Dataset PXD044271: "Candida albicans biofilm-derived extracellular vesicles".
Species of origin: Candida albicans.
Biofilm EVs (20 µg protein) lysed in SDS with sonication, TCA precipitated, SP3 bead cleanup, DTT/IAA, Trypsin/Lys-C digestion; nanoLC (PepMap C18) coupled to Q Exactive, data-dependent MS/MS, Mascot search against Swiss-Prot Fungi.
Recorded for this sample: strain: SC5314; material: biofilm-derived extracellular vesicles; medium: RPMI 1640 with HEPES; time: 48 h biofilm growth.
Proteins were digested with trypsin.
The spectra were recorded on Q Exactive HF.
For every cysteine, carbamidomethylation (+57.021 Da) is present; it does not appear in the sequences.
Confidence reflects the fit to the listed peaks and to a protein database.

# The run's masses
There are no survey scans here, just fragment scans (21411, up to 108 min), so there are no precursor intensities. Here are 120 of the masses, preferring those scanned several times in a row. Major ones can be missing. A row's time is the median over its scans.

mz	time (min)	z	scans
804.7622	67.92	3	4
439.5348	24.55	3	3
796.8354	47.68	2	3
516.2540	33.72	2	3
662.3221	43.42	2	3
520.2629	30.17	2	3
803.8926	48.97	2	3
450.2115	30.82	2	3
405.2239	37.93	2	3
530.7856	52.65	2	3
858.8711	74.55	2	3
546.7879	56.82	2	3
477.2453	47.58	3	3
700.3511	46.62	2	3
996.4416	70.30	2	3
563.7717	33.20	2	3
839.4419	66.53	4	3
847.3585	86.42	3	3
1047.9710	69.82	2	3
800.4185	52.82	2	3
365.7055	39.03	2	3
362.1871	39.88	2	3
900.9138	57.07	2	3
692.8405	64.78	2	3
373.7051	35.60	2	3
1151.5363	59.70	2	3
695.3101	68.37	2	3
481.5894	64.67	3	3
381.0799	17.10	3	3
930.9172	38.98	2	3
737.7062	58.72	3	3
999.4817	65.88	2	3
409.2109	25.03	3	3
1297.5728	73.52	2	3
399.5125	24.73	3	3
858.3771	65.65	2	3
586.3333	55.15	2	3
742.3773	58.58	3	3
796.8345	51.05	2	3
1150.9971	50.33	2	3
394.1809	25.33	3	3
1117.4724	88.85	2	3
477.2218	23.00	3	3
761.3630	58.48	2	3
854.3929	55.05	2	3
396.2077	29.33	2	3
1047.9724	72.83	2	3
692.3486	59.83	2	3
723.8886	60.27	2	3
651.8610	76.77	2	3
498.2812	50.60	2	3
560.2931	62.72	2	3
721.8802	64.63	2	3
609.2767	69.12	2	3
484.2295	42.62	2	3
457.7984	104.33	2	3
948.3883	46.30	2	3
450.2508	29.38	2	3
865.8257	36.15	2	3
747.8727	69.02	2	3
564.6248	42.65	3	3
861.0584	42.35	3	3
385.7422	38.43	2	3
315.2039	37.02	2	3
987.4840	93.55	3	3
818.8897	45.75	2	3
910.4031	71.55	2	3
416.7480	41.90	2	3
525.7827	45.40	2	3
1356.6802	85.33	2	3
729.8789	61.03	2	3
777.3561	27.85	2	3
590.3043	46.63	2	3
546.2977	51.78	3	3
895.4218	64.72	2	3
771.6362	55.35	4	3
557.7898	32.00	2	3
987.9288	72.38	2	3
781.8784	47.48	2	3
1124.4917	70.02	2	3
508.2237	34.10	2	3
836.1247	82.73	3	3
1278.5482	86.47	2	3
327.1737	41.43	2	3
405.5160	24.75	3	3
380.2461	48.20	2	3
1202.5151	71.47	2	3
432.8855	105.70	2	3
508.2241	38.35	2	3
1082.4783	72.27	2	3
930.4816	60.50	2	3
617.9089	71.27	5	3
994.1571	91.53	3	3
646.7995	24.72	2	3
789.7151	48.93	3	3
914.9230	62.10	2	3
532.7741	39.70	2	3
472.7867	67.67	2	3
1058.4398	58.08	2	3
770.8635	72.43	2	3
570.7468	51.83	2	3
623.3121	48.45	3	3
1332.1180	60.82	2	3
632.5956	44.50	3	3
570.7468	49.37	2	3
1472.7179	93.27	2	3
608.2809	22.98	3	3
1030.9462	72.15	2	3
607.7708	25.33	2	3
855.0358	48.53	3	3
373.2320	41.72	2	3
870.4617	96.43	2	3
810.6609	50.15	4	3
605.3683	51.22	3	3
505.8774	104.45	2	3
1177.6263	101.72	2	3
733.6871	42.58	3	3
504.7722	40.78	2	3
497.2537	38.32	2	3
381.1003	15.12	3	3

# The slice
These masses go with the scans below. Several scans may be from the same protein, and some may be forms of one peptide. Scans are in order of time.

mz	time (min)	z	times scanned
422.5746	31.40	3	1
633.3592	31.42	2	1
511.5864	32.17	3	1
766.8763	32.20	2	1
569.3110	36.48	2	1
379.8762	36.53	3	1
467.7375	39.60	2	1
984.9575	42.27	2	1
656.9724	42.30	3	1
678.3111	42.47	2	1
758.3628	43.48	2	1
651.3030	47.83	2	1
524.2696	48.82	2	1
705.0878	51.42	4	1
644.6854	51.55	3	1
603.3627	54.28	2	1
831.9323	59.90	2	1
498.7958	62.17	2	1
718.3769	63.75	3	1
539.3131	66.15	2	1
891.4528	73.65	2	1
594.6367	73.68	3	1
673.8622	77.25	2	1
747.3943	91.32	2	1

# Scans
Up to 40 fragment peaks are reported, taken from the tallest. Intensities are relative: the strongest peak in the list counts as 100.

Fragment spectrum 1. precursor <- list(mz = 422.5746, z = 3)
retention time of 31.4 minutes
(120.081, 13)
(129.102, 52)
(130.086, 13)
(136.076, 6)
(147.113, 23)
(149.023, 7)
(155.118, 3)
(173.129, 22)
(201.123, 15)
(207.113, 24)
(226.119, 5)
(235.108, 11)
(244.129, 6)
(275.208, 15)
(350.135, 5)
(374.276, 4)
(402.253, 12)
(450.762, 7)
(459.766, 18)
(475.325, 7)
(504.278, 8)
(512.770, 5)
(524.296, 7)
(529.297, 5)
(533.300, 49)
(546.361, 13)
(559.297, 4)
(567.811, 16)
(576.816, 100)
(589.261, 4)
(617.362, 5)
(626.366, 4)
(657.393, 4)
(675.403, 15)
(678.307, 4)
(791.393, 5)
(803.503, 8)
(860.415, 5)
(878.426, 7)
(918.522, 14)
Annotation: immonium F at 120.08, y1-H2O+ at 129.10, y1-NH3+ at 130.09, y1+ at 147.11, a2+ at 173.13, b2+ at 201.12, SF-CO internal at 207.11, SF internal at 235.11, DK internal at 244.13, y2+ at 275.21, SFD internal at 350.14, y3+ at 374.28, y7++ at 402.25, y8-H2O++ at 450.76, y8++ at 459.77, y4+ at 475.33, y9-H2O++ at 524.30, y9++ at 533.30, y5+ at 546.36, y10-H2O++ at 567.81, y10++ at 576.82, y6-H2O+ at 657.39, y6+ at 675.40, b7+ at 791.39, y7+ at 803.50, y8+ at 918.52
Proposed peptide: LSFDKEATVKK
Posterior probability: 99%
Not ruled out: none in contention

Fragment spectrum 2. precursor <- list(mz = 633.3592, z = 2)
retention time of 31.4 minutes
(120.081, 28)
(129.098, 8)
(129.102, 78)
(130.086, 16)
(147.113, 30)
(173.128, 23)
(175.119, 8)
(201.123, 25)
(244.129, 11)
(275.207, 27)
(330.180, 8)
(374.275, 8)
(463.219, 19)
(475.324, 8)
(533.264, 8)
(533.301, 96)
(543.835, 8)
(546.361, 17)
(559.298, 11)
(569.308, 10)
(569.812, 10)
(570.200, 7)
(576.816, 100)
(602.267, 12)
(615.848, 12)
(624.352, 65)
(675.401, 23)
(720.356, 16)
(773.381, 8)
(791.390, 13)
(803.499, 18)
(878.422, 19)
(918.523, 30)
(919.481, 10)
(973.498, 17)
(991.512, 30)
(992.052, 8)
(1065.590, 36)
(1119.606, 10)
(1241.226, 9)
The same neutral mass as scan 1, in a different charge state and at about the same time. Recurring here: scan 1's y3+, y4+, y5+, y6+, y7+, y8+, y9++ and y10++.
Annotation: immonium F at 120.08, y1-H2O+ at 129.10, y1-NH3+ at 130.09, y1+ at 147.11, a2+ at 173.13, b2+ at 201.12, DK internal at 244.13, y2+ at 275.21, b3-H2O+ at 330.18, y3+ at 374.28, b4+ at 463.22, y4+ at 475.32, y9++ at 533.30, y5+ at 546.36, y10++ at 576.82, precursor-H2O++ at 624.35, y6+ at 675.40, b6+ at 720.36, b7-H2O+ at 773.38, b7+ at 791.39, y7+ at 803.50, y8+ at 918.52, b9-H2O+ at 973.50, b9+ at 991.51, y9+ at 1065.59, b10+ at 1119.61
Proposed peptide: LSFDKEATVKK
Posterior probability: 99%
Not ruled out: none in contention

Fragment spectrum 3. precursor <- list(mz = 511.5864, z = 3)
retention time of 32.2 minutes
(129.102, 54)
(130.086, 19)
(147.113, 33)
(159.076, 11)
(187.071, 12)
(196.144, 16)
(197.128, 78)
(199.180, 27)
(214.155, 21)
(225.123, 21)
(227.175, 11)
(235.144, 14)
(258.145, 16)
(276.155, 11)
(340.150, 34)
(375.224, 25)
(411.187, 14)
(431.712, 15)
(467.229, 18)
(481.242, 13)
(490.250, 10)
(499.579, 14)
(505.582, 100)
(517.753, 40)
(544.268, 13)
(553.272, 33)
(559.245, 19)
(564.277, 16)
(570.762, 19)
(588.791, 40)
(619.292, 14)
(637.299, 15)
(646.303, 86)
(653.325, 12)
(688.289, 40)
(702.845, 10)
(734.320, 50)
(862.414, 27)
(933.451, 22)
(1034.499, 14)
Annotation: y1-H2O+ at 129.10, y1-NH3+ at 130.09, y1+ at 147.11, DA-CO internal at 159.08, DA internal at 187.07, a2+ at 214.16, b2-NH3+ at 225.12, y2-H2O+ at 258.15, y2+ at 276.16, b3-NH3+ at 340.15, y3+ at 375.22, b4-NH3+ at 411.19, y7++ at 431.71, y8++ at 467.23, b5-H2O+ at 481.24, y4+ at 490.25, precursor-H2O+++ at 505.58, y9++ at 517.75, y10-H2O++ at 544.27, y10++ at 553.27, b11-H2O++ at 570.76, y11++ at 588.79, y5+ at 619.29, y12-H2O++ at 637.30, y12++ at 646.30, b7-H2O+ at 653.33, y13++ at 702.85, y6+ at 734.32, y7+ at 862.41, y8+ at 933.45, y9+ at 1034.50
Proposed peptide: QLDAATAKDEDVEK
Posterior probability: 99%
Not ruled out: none in contention

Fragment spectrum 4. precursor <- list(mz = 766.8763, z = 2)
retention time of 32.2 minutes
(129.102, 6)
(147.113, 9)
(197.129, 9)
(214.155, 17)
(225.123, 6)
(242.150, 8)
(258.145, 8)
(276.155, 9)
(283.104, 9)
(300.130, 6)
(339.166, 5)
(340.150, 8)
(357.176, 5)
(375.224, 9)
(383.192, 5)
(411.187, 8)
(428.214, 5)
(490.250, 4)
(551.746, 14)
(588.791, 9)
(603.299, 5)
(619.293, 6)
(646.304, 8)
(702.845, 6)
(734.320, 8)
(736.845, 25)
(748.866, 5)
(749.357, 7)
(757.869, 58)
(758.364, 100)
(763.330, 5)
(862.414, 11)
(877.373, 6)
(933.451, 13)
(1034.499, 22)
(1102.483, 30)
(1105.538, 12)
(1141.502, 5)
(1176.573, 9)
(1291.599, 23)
The same neutral mass as scan 3, in a different charge state and at about the same time. Shared peaks include that scan's y5+, y6+, y7+, y8+, y9+, y11++, y12++ and y13++.
Annotation: y1-H2O+ at 129.10, y1+ at 147.11, a2+ at 214.16, b2-NH3+ at 225.12, b2+ at 242.15, y2-H2O+ at 258.15, y2+ at 276.16, b3-H2O+ at 339.17, b3-NH3+ at 340.15, b3+ at 357.18, y3+ at 375.22, b4-NH3+ at 411.19, b4+ at 428.21, y4+ at 490.25, y11++ at 588.79, y5+ at 619.29, y12++ at 646.30, y13++ at 702.85, y6+ at 734.32, precursor-H2O++ at 757.87, precursor-NH3++ at 758.36, y7+ at 862.41, y8+ at 933.45, y9+ at 1034.50, y10+ at 1105.54, b11-NH3+ at 1141.50, y11+ at 1176.57, y12+ at 1291.60
Proposed peptide: QLDAATAKDEDVEK
Posterior probability: 99%
Not ruled out: none in contention

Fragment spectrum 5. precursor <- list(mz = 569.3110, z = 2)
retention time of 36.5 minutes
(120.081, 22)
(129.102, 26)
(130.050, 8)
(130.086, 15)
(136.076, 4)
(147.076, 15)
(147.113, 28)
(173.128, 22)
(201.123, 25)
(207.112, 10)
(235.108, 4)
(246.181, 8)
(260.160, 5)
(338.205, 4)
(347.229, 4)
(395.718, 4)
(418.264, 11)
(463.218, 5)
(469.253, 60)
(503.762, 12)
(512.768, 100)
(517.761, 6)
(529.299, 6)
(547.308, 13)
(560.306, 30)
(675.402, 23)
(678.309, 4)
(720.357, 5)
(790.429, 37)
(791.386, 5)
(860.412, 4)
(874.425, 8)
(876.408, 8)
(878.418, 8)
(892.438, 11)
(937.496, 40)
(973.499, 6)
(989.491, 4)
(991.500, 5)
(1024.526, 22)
Compared with scan 1, this peptide measures about 128.09 Da lighter. The peaks in common include that scan's b2+, b7+ and y1+. Moved by the same mass: that scan's y3+ to 246.18 (y2+ here), y4+ to 347.23 (y3+ here), y5+ to 418.26 (y4+ here), y6+ to 547.31 (y5+ here), y7+ to 675.40 (y6+ here).
Annotation: immonium F at 120.08, y1-H2O+ at 129.10, y1-NH3+ at 130.09, y1+ at 147.11, a2+ at 173.13, b2+ at 201.12, SF-CO internal at 207.11, SF internal at 235.11, y2+ at 246.18, y6++ at 338.21, y3+ at 347.23, y7++ at 395.72, y4+ at 418.26, b4+ at 463.22, y8++ at 469.25, y9-H2O++ at 503.76, y9++ at 512.77, y5-H2O+ at 529.30, y5+ at 547.31, precursor-H2O++ at 560.31, y6+ at 675.40, b6+ at 720.36, y7+ at 790.43, b7+ at 791.39, b8-H2O+ at 874.43, b8+ at 892.44, y8+ at 937.50, b9-H2O+ at 973.50, b9+ at 991.50, y9+ at 1024.53
Proposed peptide: LSFDKEATVK
Posterior probability: 99%
Not ruled out: none in contention

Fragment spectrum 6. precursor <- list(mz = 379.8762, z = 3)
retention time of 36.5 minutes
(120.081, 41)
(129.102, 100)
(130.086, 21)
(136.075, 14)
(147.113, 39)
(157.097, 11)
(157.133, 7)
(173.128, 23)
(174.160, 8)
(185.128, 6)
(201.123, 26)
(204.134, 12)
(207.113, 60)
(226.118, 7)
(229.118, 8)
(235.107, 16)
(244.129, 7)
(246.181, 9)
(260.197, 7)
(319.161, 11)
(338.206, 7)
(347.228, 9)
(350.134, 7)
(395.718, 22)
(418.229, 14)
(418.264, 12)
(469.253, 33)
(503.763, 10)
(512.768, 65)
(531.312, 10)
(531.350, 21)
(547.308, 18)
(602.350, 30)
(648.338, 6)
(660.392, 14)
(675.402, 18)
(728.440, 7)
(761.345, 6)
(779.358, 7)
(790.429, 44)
Same neutral mass as scan 5, in a different charge state and at about the same time. The peaks in common include scan 5's y4+, y5+, y6+, y6++, y7+, y7++, y8++ and y9++.
Annotation: immonium F at 120.08, y1-H2O+ at 129.10, y1-NH3+ at 130.09, y1+ at 147.11, a2+ at 173.13, b2+ at 201.12, SF-CO internal at 207.11, SF internal at 235.11, DK internal at 244.13, y2+ at 246.18, y6++ at 338.21, y3+ at 347.23, SFD internal at 350.13, y7++ at 395.72, y4+ at 418.26, y8++ at 469.25, y9-H2O++ at 503.76, y9++ at 512.77, y5+ at 547.31, y6+ at 675.40, y7+ at 790.43
Proposed peptide: LSFDKEATVK
Posterior probability: 99%
Not ruled out: none in contention

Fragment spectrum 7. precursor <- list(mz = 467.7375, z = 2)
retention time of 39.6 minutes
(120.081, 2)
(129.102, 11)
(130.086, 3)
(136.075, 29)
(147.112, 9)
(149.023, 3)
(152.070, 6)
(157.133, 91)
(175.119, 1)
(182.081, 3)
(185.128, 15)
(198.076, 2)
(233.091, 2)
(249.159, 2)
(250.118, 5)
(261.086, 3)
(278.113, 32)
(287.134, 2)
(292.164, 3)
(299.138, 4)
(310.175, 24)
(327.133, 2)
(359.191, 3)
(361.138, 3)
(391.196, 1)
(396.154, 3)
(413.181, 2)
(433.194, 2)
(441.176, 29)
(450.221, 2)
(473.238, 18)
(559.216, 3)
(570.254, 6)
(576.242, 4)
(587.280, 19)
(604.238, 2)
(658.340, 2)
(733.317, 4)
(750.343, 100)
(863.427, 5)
Annotation: y1-H2O+ at 129.10, y1-NH3+ at 130.09, immonium Y at 136.08, y1+ at 147.11, a2+ at 157.13, b2+ at 185.13, YN-CO internal at 250.12, YN internal at 278.11, y2-H2O+ at 292.16, YY-CO internal at 299.14, y2+ at 310.18, YY internal at 327.13, IYN internal at 391.20, YNY internal at 441.18, y3+ at 473.24, y4-NH3+ at 570.25, y4+ at 587.28, YNYY internal at 604.24, y5-NH3+ at 733.32, y5+ at 750.34, y6+ at 863.43
Proposed peptide: AIYNYYK
Posterior probability: 99%
Not ruled out: none in contention

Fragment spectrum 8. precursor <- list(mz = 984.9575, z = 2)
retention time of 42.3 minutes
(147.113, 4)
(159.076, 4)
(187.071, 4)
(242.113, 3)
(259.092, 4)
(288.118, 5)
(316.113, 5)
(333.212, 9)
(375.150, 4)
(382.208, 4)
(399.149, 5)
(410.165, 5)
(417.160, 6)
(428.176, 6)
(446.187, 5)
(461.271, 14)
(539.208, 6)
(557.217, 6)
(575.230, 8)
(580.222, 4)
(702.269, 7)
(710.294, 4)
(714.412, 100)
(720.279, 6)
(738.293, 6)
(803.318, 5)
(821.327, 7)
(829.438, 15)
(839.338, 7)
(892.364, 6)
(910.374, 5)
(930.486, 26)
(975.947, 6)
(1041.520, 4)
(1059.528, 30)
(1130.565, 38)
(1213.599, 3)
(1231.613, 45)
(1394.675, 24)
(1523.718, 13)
Annotation: y1+ at 147.11, b2+ at 159.08, GE internal at 187.07, b3-H2O+ at 242.11, EE internal at 259.09, TGE internal at 288.12, GEE internal at 316.11, y3+ at 333.21, STGE internal at 375.15, PGVQ internal at 382.21, TGEE internal at 417.16, b5-H2O+ at 428.18, b5+ at 446.19, y4+ at 461.27, b6-H2O+ at 557.22, b6+ at 575.23, a7+ at 710.29, y7+ at 714.41, b7-H2O+ at 720.28, b7+ at 738.29, b8-H2O+ at 821.33, y8+ at 829.44, b8+ at 839.34, b9-H2O+ at 892.36, b9+ at 910.37, y9+ at 930.49, precursor-H2O++ at 975.95, y10-H2O+ at 1041.52, y10+ at 1059.53, y11+ at 1130.57, y12-H2O+ at 1213.60, y12+ at 1231.61, y13+ at 1394.68, y14+ at 1523.72
Proposed peptide: ASTGEEYTAETDPGVQSVK
Posterior probability: 99%
Not ruled out: none in contention

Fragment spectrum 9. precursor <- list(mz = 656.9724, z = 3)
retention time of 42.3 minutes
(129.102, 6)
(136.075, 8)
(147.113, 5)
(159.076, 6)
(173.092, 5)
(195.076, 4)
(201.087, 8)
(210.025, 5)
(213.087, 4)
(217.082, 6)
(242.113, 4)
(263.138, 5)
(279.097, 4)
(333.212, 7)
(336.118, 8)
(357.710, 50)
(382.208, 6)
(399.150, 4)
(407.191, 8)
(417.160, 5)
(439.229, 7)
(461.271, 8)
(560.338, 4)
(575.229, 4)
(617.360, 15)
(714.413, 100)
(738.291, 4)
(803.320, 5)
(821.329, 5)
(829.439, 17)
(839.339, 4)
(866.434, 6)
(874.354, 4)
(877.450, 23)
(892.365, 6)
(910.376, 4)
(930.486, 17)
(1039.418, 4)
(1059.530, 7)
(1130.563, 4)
Same neutral mass as scan 8, in a different charge state and at about the same time. Recurring here: that scan's y1+, y3+, y4+, y7+, y8+, y9+, y10+ and y11+.
Annotation: y1-H2O+ at 129.10, immonium Y at 136.08, y1+ at 147.11, b2+ at 159.08, TA internal at 173.09, AE internal at 201.09, DP internal at 213.09, TD internal at 217.08, b3-H2O+ at 242.11, y3+ at 333.21, y7++ at 357.71, PGVQ internal at 382.21, TGEE internal at 417.16, y4+ at 461.27, y5+ at 560.34, b6+ at 575.23, y6+ at 617.36, y7+ at 714.41, b7+ at 738.29, b8-H2O+ at 821.33, y8+ at 829.44, b8+ at 839.34, b9-H2O+ at 892.37, b9+ at 910.38, y9+ at 930.49, b10+ at 1039.42, y10+ at 1059.53, y11+ at 1130.56
Proposed peptide: ASTGEEYTAETDPGVQSVK
Posterior probability: 99%
Not ruled out: none in contention

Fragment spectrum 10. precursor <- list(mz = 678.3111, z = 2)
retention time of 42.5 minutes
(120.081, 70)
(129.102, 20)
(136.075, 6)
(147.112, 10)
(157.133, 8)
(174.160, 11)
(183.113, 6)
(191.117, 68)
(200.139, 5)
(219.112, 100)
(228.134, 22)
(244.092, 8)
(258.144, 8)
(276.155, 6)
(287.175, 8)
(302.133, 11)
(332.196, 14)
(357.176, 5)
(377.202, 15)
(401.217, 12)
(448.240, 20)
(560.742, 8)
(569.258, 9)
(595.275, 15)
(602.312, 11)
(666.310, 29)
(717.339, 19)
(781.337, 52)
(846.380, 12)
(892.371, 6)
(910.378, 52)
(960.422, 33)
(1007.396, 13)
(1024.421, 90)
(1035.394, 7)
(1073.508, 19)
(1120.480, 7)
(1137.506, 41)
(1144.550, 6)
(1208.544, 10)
Annotation: immonium F at 120.08, y1-H2O+ at 129.10, y1+ at 147.11, a2+ at 191.12, LN-CO internal at 200.14, b2+ at 219.11, LN internal at 228.13, NE internal at 244.09, y2-H2O+ at 258.14, y2+ at 276.16, ATE internal at 302.13, b3+ at 332.20, LNE internal at 357.18, y3+ at 377.20, y4+ at 448.24, y10-NH3++ at 560.74, y10++ at 569.26, y5+ at 595.28, y6-CH4SO+ at 602.31, y6+ at 666.31, y7-CH4SO+ at 717.34, y7+ at 781.34, y8-CH4SO+ at 846.38, y8-H2O+ at 892.37, y8+ at 910.38, y9-CH4SO+ at 960.42, y9-NH3+ at 1007.40, y9+ at 1024.42, y10-CH4SO+ at 1073.51, y10-NH3+ at 1120.48, y10+ at 1137.51, y11-CH4SO+ at 1144.55, y11+ at 1208.54
Proposed peptide: FALNEDAM(+15.99)ATEK
Posterior probability: 99%
Not ruled out: none in contention

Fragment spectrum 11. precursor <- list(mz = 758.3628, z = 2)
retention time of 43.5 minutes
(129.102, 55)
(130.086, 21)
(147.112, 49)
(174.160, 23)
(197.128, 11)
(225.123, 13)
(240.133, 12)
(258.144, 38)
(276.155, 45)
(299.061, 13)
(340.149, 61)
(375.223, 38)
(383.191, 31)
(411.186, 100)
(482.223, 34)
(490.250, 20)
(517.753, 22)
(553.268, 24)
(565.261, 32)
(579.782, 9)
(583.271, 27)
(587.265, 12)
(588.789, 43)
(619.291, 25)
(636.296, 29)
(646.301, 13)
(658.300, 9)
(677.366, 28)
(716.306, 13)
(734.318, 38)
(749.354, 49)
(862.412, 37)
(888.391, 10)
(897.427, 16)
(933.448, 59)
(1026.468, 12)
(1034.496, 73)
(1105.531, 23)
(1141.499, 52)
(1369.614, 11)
Compared with scan 3, the neutral mass is about 17.03 Da lighter. Recurring here: scan 3's y6+, y7+, y8+, y9+, y9++, y10++, y11++ and y12++.
Annotation: y1-H2O+ at 129.10, y1-NH3+ at 130.09, y1+ at 147.11, a2+ at 197.13, b2+ at 225.12, y2-H2O+ at 258.14, y2+ at 276.16, b3+ at 340.15, y3+ at 375.22, b8-NH3++ at 383.19, b4+ at 411.19, b5+ at 482.22, y4+ at 490.25, y9++ at 517.75, y10++ at 553.27, b6-H2O+ at 565.26, y11-H2O++ at 579.78, b6+ at 583.27, y11++ at 588.79, y5+ at 619.29, b7-H2O+ at 636.30, y12++ at 646.30, y6-H2O+ at 716.31, y6+ at 734.32, precursor-H2O++ at 749.35, y7+ at 862.41, b9+ at 897.43, y8+ at 933.45, b10+ at 1026.47, y9+ at 1034.50, y10+ at 1105.53, b11+ at 1141.50, b13+ at 1369.61
Proposed peptide: (-17.03)-QLDAATAKDEDVEK
Posterior probability: 99%
Not ruled out: none in contention

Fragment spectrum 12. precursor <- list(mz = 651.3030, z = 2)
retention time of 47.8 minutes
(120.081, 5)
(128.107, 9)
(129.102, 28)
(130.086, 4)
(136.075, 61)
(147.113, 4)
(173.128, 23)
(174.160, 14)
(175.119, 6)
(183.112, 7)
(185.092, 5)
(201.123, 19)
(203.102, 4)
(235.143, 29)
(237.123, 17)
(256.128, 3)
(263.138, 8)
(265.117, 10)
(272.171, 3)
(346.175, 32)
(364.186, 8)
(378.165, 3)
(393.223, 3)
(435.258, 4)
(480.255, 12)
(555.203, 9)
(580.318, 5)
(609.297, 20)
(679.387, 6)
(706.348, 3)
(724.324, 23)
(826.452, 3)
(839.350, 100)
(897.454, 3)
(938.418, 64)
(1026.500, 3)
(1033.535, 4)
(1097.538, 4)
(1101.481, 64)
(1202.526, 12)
Annotation: immonium F at 120.08, immonium Y at 136.08, a2+ at 173.13, y1+ at 175.12, b2-H2O+ at 183.11, b2+ at 201.12, YV-CO internal at 235.14, TY-CO internal at 237.12, YV internal at 263.14, TY internal at 265.12, b3-H2O+ at 346.18, b3+ at 364.19, YVD internal at 378.17, y3+ at 393.22, y4+ at 480.26, y5+ at 609.30, y6+ at 724.32, y7+ at 839.35, y8+ at 938.42, y9+ at 1101.48, y10+ at 1202.53
Proposed peptide: VTYVDDESAFR
Posterior probability: 99%
Not ruled out: none in contention

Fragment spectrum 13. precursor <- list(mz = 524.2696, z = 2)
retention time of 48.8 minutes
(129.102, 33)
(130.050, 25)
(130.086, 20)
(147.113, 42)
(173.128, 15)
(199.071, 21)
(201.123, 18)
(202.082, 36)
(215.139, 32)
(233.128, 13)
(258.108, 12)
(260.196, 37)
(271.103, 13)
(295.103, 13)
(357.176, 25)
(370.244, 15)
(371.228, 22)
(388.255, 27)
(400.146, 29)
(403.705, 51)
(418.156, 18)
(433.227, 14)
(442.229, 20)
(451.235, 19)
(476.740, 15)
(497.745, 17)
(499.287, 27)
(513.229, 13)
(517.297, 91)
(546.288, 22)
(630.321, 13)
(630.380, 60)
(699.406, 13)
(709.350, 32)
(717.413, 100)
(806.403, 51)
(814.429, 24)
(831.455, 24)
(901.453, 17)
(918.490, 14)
Annotation: y1-H2O+ at 129.10, b1+ at 130.05, y1-NH3+ at 130.09, y1+ at 147.11, SL-CO internal at 173.13, b2-H2O+ at 199.07, SL internal at 201.12, SN internal at 202.08, EQ internal at 258.11, y2+ at 260.20, y3-H2O+ at 370.24, y3-NH3+ at 371.23, y3+ at 388.26, b4-H2O+ at 400.15, b4+ at 418.16, y8-NH3++ at 451.24, y4-H2O+ at 499.29, b5-H2O+ at 513.23, y4+ at 517.30, y5+ at 630.38, y6-H2O+ at 699.41, y6+ at 717.41, y7-NH3+ at 814.43, y7+ at 831.46, y8-NH3+ at 901.45, y8+ at 918.49
Proposed peptide: (+42.01)-SSNSLEQLK
Posterior probability: 99%
Not ruled out: none in contention

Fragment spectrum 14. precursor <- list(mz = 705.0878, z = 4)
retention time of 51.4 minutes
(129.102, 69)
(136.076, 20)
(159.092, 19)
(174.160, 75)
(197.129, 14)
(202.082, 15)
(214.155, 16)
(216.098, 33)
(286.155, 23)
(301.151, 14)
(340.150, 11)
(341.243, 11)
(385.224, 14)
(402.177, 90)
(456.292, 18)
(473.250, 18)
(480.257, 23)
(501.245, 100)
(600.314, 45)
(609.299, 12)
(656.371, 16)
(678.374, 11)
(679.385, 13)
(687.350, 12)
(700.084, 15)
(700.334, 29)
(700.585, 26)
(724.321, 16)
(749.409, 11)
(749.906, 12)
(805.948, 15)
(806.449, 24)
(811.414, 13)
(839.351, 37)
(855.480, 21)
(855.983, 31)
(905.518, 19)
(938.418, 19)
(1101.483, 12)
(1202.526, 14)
Annotation: immonium Y at 136.08, a2+ at 214.16, b3-NH3+ at 340.15, y4+ at 480.26, y5+ at 609.30, precursor-H2O++++ at 700.08, precursor-NH3++++ at 700.33, precursor-NH3++++ 13C at 700.59, y6+ at 724.32, y7+ at 839.35, y8+ at 938.42, y9+ at 1101.48, y10+ at 1202.53
Proposed peptide: QLDAATAKDEDVEKVTYVDDESAFR selected as M+2
Posterior probability: 90%
Not ruled out: none in contention

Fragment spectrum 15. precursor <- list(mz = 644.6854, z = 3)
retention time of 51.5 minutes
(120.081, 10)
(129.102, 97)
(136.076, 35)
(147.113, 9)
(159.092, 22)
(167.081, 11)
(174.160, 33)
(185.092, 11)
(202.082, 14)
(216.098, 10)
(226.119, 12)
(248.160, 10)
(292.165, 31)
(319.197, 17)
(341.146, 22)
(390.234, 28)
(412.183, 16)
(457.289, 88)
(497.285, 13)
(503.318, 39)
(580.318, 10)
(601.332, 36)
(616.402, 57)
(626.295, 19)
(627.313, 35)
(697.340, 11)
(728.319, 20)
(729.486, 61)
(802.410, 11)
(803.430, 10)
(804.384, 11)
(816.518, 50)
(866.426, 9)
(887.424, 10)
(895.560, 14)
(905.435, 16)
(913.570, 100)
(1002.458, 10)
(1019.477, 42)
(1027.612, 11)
Annotation: y1-H2O+ at 129.10, immonium Y at 136.08, y1+ at 147.11, PS-H2O internal at 167.08, PS internal at 185.09, TN internal at 216.10, PQ internal at 226.12, y2+ at 248.16, b2+ at 292.17, y3+ at 319.20, PQD internal at 341.15, y4+ at 390.23, PQDA internal at 412.18, y9++ at 457.29, y5+ at 503.32, y6+ at 616.40, y7+ at 729.49, b7+ at 804.38, y8+ at 816.52, b8-H2O+ at 887.42, y9-H2O+ at 895.56, b8+ at 905.44, y9+ at 913.57, b9-NH3+ at 1002.46, b9+ at 1019.48, y10+ at 1027.61
Proposed peptide: YKPQDATTNPSLILAATK
Posterior probability: 99%
Not ruled out: none in contention

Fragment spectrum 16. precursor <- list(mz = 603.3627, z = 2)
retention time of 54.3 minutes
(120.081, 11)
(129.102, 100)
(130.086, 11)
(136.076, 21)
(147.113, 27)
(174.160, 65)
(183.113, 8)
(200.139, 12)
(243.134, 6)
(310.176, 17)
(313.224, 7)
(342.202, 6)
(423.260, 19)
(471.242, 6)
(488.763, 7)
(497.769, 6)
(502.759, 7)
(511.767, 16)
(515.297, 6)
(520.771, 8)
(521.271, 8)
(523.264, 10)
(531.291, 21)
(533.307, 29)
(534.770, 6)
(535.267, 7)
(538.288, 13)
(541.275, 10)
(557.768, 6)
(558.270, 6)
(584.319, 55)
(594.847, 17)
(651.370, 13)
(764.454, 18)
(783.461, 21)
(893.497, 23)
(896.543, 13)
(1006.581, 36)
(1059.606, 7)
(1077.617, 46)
Annotation: y1-H2O+ at 129.10, y1-NH3+ at 130.09, immonium Y at 136.08, y1+ at 147.11, b2-NH3+ at 183.11, b2+ at 200.14, LE internal at 243.13, y2+ at 310.18, b3+ at 313.22, LID internal at 342.20, y3+ at 423.26, ELID internal at 471.24, y4+ at 538.29, precursor-NH3++ at 594.85, y5+ at 651.37, y6+ at 764.45, b7+ at 783.46, y7+ at 893.50, b8+ at 896.54, y8+ at 1006.58, b9+ at 1059.61, y9+ at 1077.62
Proposed peptide: KALELIDLYK
Posterior probability: 99%
Not ruled out: none in contention

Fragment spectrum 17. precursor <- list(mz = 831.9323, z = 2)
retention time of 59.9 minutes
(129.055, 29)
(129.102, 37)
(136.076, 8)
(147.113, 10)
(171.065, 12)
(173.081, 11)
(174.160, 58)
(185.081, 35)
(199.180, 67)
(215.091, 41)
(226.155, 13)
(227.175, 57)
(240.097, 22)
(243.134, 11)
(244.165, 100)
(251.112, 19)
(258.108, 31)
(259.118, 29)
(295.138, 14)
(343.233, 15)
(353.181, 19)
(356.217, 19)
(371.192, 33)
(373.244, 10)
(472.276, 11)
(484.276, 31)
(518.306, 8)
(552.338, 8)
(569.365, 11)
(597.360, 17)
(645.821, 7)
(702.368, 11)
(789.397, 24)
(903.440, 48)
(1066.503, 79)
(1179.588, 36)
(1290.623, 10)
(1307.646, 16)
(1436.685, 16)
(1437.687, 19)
Annotation: y1-H2O+ at 129.10, immonium Y at 136.08, y1+ at 147.11, a2+ at 199.18, y2-H2O+ at 226.16, b2+ at 227.18, EQ-H2O internal at 240.10, LE internal at 243.13, y2+ at 244.17, EQ internal at 258.11, y3+ at 343.23, LEQ-H2O internal at 353.18, b3+ at 356.22, LEQ internal at 371.19, y4+ at 472.28, b4+ at 484.28, a5+ at 569.37, b5+ at 597.36, y6+ at 702.37, y7+ at 789.40, y8+ at 903.44, y9+ at 1066.50, y10+ at 1179.59, y11-NH3+ at 1290.62, y11+ at 1307.65, y12+ at 1436.69, y12+ 13C at 1437.69
Proposed peptide: LLEQLYNSTEEVPK
Posterior probability: 99%
Not ruled out: none in contention

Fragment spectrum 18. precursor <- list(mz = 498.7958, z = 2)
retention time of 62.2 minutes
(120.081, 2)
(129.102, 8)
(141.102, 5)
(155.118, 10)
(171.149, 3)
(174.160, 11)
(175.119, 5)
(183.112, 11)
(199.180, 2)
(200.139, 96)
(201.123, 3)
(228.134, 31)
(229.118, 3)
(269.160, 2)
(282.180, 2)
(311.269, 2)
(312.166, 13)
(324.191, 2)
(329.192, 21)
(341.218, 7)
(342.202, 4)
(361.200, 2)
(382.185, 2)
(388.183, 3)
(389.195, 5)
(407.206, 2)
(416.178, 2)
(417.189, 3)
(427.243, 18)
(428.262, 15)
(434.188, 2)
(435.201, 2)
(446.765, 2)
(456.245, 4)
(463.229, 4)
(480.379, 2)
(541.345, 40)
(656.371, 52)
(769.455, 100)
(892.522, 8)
Annotation: y1+ at 175.12, a2+ at 200.14, LD-CO internal at 201.12, b2+ at 228.13, LD internal at 229.12, y3-NH3+ at 312.17, b3-NH3+ at 324.19, y3+ at 329.19, b3+ at 341.22, ILD internal at 342.20, y4+ at 428.26, b4+ at 456.25, y5+ at 541.35, y6+ at 656.37, y7+ at 769.46
Proposed peptide: NILDIVPGR
Posterior probability: 99%
Not ruled out: none in contention

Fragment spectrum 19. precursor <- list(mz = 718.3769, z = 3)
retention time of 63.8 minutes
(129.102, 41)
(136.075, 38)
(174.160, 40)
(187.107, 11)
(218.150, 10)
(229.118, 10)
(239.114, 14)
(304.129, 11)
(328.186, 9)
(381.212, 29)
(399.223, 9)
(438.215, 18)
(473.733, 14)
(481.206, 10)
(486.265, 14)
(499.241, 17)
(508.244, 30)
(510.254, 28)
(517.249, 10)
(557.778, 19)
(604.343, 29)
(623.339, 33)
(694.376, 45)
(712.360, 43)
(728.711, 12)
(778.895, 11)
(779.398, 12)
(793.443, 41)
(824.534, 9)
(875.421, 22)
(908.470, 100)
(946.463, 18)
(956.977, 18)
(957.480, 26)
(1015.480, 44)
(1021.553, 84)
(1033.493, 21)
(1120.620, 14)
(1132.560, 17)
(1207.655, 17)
Annotation: y1-H2O+ at 129.10, immonium Y at 136.08, SV internal at 187.11, y2+ at 218.15, ID internal at 229.12, VID internal at 328.19, y3+ at 381.21, IDVA internal at 399.22, b8++ at 438.22, b9++ at 473.73, b5+ at 486.27, b10-H2O++ at 508.24, y4+ at 510.25, b10++ at 517.25, b11-H2O++ at 557.78, y5+ at 623.34, y6+ at 694.38, b7+ at 712.36, y7+ at 793.44, b8+ at 875.42, y8+ at 908.47, b9+ at 946.46, b10-H2O+ at 1015.48, y9+ at 1021.55, b10+ at 1033.49, y10+ at 1120.62, b11+ at 1132.56, y11+ at 1207.66
Proposed peptide: AATKNPEYASVIDVAIEYAK
Posterior probability: 99%
Not ruled out: none in contention

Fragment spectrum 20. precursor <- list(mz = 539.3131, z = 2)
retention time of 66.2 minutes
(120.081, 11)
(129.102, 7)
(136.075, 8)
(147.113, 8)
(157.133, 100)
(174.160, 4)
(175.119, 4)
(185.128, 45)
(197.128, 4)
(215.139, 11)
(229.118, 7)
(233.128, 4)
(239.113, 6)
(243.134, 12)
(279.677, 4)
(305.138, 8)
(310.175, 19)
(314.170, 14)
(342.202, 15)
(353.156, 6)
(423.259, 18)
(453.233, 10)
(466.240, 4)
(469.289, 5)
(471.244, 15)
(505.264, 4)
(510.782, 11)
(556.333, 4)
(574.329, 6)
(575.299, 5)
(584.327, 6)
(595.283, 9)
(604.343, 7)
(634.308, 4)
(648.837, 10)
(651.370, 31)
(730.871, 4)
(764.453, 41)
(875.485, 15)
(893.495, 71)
Against scan 16, the neutral mass is about 128.10 Da lighter. The peaks in common include scan 16's y1+, y2+, y3+, y5+, y6+ and y7+. Moved by the same mass: scan 16's b3+ to 185.13 (b2+ here).
Annotation: y1-H2O+ at 129.10, immonium Y at 136.08, y1+ at 147.11, a2+ at 157.13, b2+ at 185.13, LE-CO internal at 215.14, ID internal at 229.12, LE internal at 243.13, y2+ at 310.18, b3+ at 314.17, LID internal at 342.20, y3+ at 423.26, ELID internal at 471.24, IDLY internal at 505.26, y5+ at 651.37, y6+ at 764.45, y7-H2O+ at 875.49, y7+ at 893.50
Proposed peptide: ALELIDLYK
Posterior probability: 99%
Not ruled out: none in contention

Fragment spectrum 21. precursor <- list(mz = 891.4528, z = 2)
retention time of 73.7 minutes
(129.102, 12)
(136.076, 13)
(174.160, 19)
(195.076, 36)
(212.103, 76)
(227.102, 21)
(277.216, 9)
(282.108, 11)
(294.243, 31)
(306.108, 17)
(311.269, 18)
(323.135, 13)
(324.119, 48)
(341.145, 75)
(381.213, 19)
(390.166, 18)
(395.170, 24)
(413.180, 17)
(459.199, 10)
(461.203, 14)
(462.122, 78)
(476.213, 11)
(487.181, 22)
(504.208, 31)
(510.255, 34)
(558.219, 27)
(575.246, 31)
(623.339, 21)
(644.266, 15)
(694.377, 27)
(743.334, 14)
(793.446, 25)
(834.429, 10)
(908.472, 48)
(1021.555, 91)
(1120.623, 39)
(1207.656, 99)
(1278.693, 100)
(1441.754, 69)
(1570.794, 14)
Relative to scan 19, this peptide measures about 371.22 Da lighter. The peaks in common include that scan's y4+, y5+, y6+, y7+, y8+, y9+, y10+ and y11+. Moved by the same mass: scan 19's b7+ to 341.15 (b3+ here), b8+ to 504.21 (b4+ here), b9+ to 575.25 (b5+ here).
Annotation: y1-H2O+ at 129.10, immonium Y at 136.08, b2-NH3+ at 195.08, b2+ at 212.10, PE internal at 227.10, b3-H2O+ at 323.14, b3-NH3+ at 324.12, b3+ at 341.15, y3+ at 381.21, PEY internal at 390.17, PEYA internal at 461.20, a4+ at 476.21, b4-NH3+ at 487.18, b4+ at 504.21, y4+ at 510.26, b5-NH3+ at 558.22, b5+ at 575.25, y5+ at 623.34, b6-H2O+ at 644.27, y6+ at 694.38, b7-H2O+ at 743.33, y7+ at 793.45, y15++ at 834.43, y8+ at 908.47, y9+ at 1021.56, y10+ at 1120.62, y11+ at 1207.66, y12+ at 1278.69, y13+ at 1441.75, y14+ at 1570.79
Proposed peptide: NPEYASVIDVAIEYAK
Posterior probability: 99%
Not ruled out: none in contention

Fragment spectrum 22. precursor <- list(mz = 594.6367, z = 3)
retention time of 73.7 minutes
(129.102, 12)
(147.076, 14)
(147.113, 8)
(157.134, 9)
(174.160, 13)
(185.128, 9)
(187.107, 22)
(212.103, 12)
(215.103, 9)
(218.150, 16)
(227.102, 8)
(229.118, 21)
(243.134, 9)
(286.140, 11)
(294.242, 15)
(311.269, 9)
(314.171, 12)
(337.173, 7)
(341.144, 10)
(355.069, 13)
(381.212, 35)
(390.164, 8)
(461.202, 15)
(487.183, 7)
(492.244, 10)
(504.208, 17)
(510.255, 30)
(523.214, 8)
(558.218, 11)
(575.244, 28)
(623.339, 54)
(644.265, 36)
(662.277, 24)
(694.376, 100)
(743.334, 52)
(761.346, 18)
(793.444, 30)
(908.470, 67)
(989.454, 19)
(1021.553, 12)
Same neutral mass as scan 21, in a different charge state and at about the same time. Shared peaks include scan 21's b5+, y3+, y4+, y5+, y6+, y7+, y8+ and y9+.
Annotation: y1-H2O+ at 129.10, y1+ at 147.11, AI-CO internal at 157.13, AI internal at 185.13, SV internal at 187.11, b2+ at 212.10, DV internal at 215.10, y2+ at 218.15, PE internal at 227.10, ID internal at 229.12, IE internal at 243.13, DVA internal at 286.14, AIE internal at 314.17, b3+ at 341.14, y3+ at 381.21, PEY internal at 390.16, PEYA internal at 461.20, b4-NH3+ at 487.18, y4-H2O+ at 492.24, b4+ at 504.21, y4+ at 510.26, b5-NH3+ at 558.22, b5+ at 575.24, y5+ at 623.34, b6-H2O+ at 644.27, b6+ at 662.28, y6+ at 694.38, b7-H2O+ at 743.33, b7+ at 761.35, y7+ at 793.44, y8+ at 908.47, b9+ at 989.45, y9+ at 1021.55
Proposed peptide: NPEYASVIDVAIEYAK
Posterior probability: 98%
Not ruled out: none in contention

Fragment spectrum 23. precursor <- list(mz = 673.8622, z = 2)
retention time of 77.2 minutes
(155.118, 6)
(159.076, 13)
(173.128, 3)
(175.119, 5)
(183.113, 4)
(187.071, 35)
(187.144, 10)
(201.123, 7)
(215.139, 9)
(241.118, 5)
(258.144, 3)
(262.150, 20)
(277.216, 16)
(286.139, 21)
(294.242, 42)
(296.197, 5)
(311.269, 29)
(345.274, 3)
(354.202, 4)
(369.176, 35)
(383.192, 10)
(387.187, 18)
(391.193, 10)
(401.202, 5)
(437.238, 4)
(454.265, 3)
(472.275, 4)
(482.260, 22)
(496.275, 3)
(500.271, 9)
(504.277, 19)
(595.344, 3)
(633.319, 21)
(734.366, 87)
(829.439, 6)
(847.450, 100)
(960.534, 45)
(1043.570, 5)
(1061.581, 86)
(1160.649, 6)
Annotation: a2+ at 159.08, VT-CO internal at 173.13, y1+ at 175.12, VT-H2O internal at 183.11, b2+ at 187.07, TL-CO internal at 187.14, VT internal at 201.12, TL internal at 215.14, a3+ at 258.14, y2+ at 262.15, b3+ at 286.14, b4-H2O+ at 369.18, b4+ at 387.19, y3+ at 391.19, a5+ at 472.28, b5-H2O+ at 482.26, b5+ at 500.27, y4+ at 504.28, b6-H2O+ at 595.34, y5+ at 633.32, y6+ at 734.37, y7-H2O+ at 829.44, y7+ at 847.45, y8+ at 960.53, y9-H2O+ at 1043.57, y9+ at 1061.58, y10+ at 1160.65
Proposed peptide: DAVTLLTELESR
Posterior probability: 99%
Not ruled out: none in contention

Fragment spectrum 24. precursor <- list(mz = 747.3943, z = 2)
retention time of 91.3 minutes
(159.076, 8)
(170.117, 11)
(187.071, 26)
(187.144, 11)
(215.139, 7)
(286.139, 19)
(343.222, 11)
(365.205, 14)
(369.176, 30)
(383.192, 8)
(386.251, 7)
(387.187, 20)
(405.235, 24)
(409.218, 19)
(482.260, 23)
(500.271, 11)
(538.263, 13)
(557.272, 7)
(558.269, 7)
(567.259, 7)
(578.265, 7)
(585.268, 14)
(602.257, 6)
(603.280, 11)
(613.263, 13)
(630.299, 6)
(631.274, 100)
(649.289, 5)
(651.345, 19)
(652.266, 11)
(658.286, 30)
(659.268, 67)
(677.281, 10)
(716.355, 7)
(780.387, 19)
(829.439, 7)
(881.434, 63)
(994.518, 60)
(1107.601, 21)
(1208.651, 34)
Against scan 23, the neutral mass is about 147.06 Da heavier. The peaks in common include scan 23's b2+, b3+, b4+ and b5+. Moved by the same mass: that scan's y2+ to 409.22 (y3+ here), y3+ to 538.26 (y4+ here), y4+ to 651.35 (y5+ here), y5+ to 780.39 (y6+ here), y6+ to 881.43 (y7+ here).
Annotation: a2+ at 159.08, b2+ at 187.07, TL-CO internal at 187.14, TL internal at 215.14, b3+ at 286.14, b4-H2O+ at 369.18, b4+ at 387.19, y3+ at 409.22, b5-H2O+ at 482.26, b5+ at 500.27, y4+ at 538.26, y5+ at 651.35, y6+ at 780.39, y7+ at 881.43, y8+ at 994.52, y9+ at 1107.60, y10+ at 1208.65
Proposed peptide: DAVTLLTELESRF
Posterior probability: 99%
Not ruled out: none in contention

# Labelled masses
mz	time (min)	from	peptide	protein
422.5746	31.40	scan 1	LSFDKEATVKK	TAL1
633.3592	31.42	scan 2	LSFDKEATVKK	TAL1
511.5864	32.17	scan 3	QLDAATAKDEDVEK	TAL1
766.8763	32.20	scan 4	QLDAATAKDEDVEK	TAL1
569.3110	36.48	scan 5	LSFDKEATVK	TAL1
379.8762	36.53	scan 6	LSFDKEATVK	TAL1
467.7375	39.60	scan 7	AIYNYYK	TAL1
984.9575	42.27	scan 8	ASTGEEYTAETDPGVQSVK	TAL1
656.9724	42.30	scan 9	ASTGEEYTAETDPGVQSVK	TAL1
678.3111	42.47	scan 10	FALNEDAM(+15.99)ATEK	TAL1
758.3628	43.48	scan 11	(-17.03)-QLDAATAKDEDVEK	TAL1
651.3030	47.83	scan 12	VTYVDDESAFR	TAL1
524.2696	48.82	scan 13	(+42.01)-SSNSLEQLK	TAL1
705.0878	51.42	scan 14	QLDAATAKDEDVEKVTYVDDESAFR selected as M+2	TAL1
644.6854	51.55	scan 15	YKPQDATTNPSLILAATK	TAL1
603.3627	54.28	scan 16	KALELIDLYK	TAL1
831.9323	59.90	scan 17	LLEQLYNSTEEVPK	TAL1
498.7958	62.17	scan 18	NILDIVPGR	TAL1
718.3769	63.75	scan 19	AATKNPEYASVIDVAIEYAK	TAL1
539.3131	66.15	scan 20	ALELIDLYK	TAL1
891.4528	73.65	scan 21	NPEYASVIDVAIEYAK	TAL1
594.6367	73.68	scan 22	NPEYASVIDVAIEYAK	TAL1
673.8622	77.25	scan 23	DAVTLLTELESR	TAL1
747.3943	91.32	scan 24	DAVTLLTELESRF	TAL1

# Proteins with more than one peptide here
- Scans 1, 2, 3, 4, 5, 6, 7, 8, 9, 10, 11, 12, 13, 14, 15, 16, 17, 18, 19, 20, 21, 22, 23 and 24: 18 peptides of Transaldolase (TAL1, Q5A017). These scans cover residues 2-10, 29-62, 86-94, 103-122, 191-216, 250-300 and 311-323 of its 323 residues.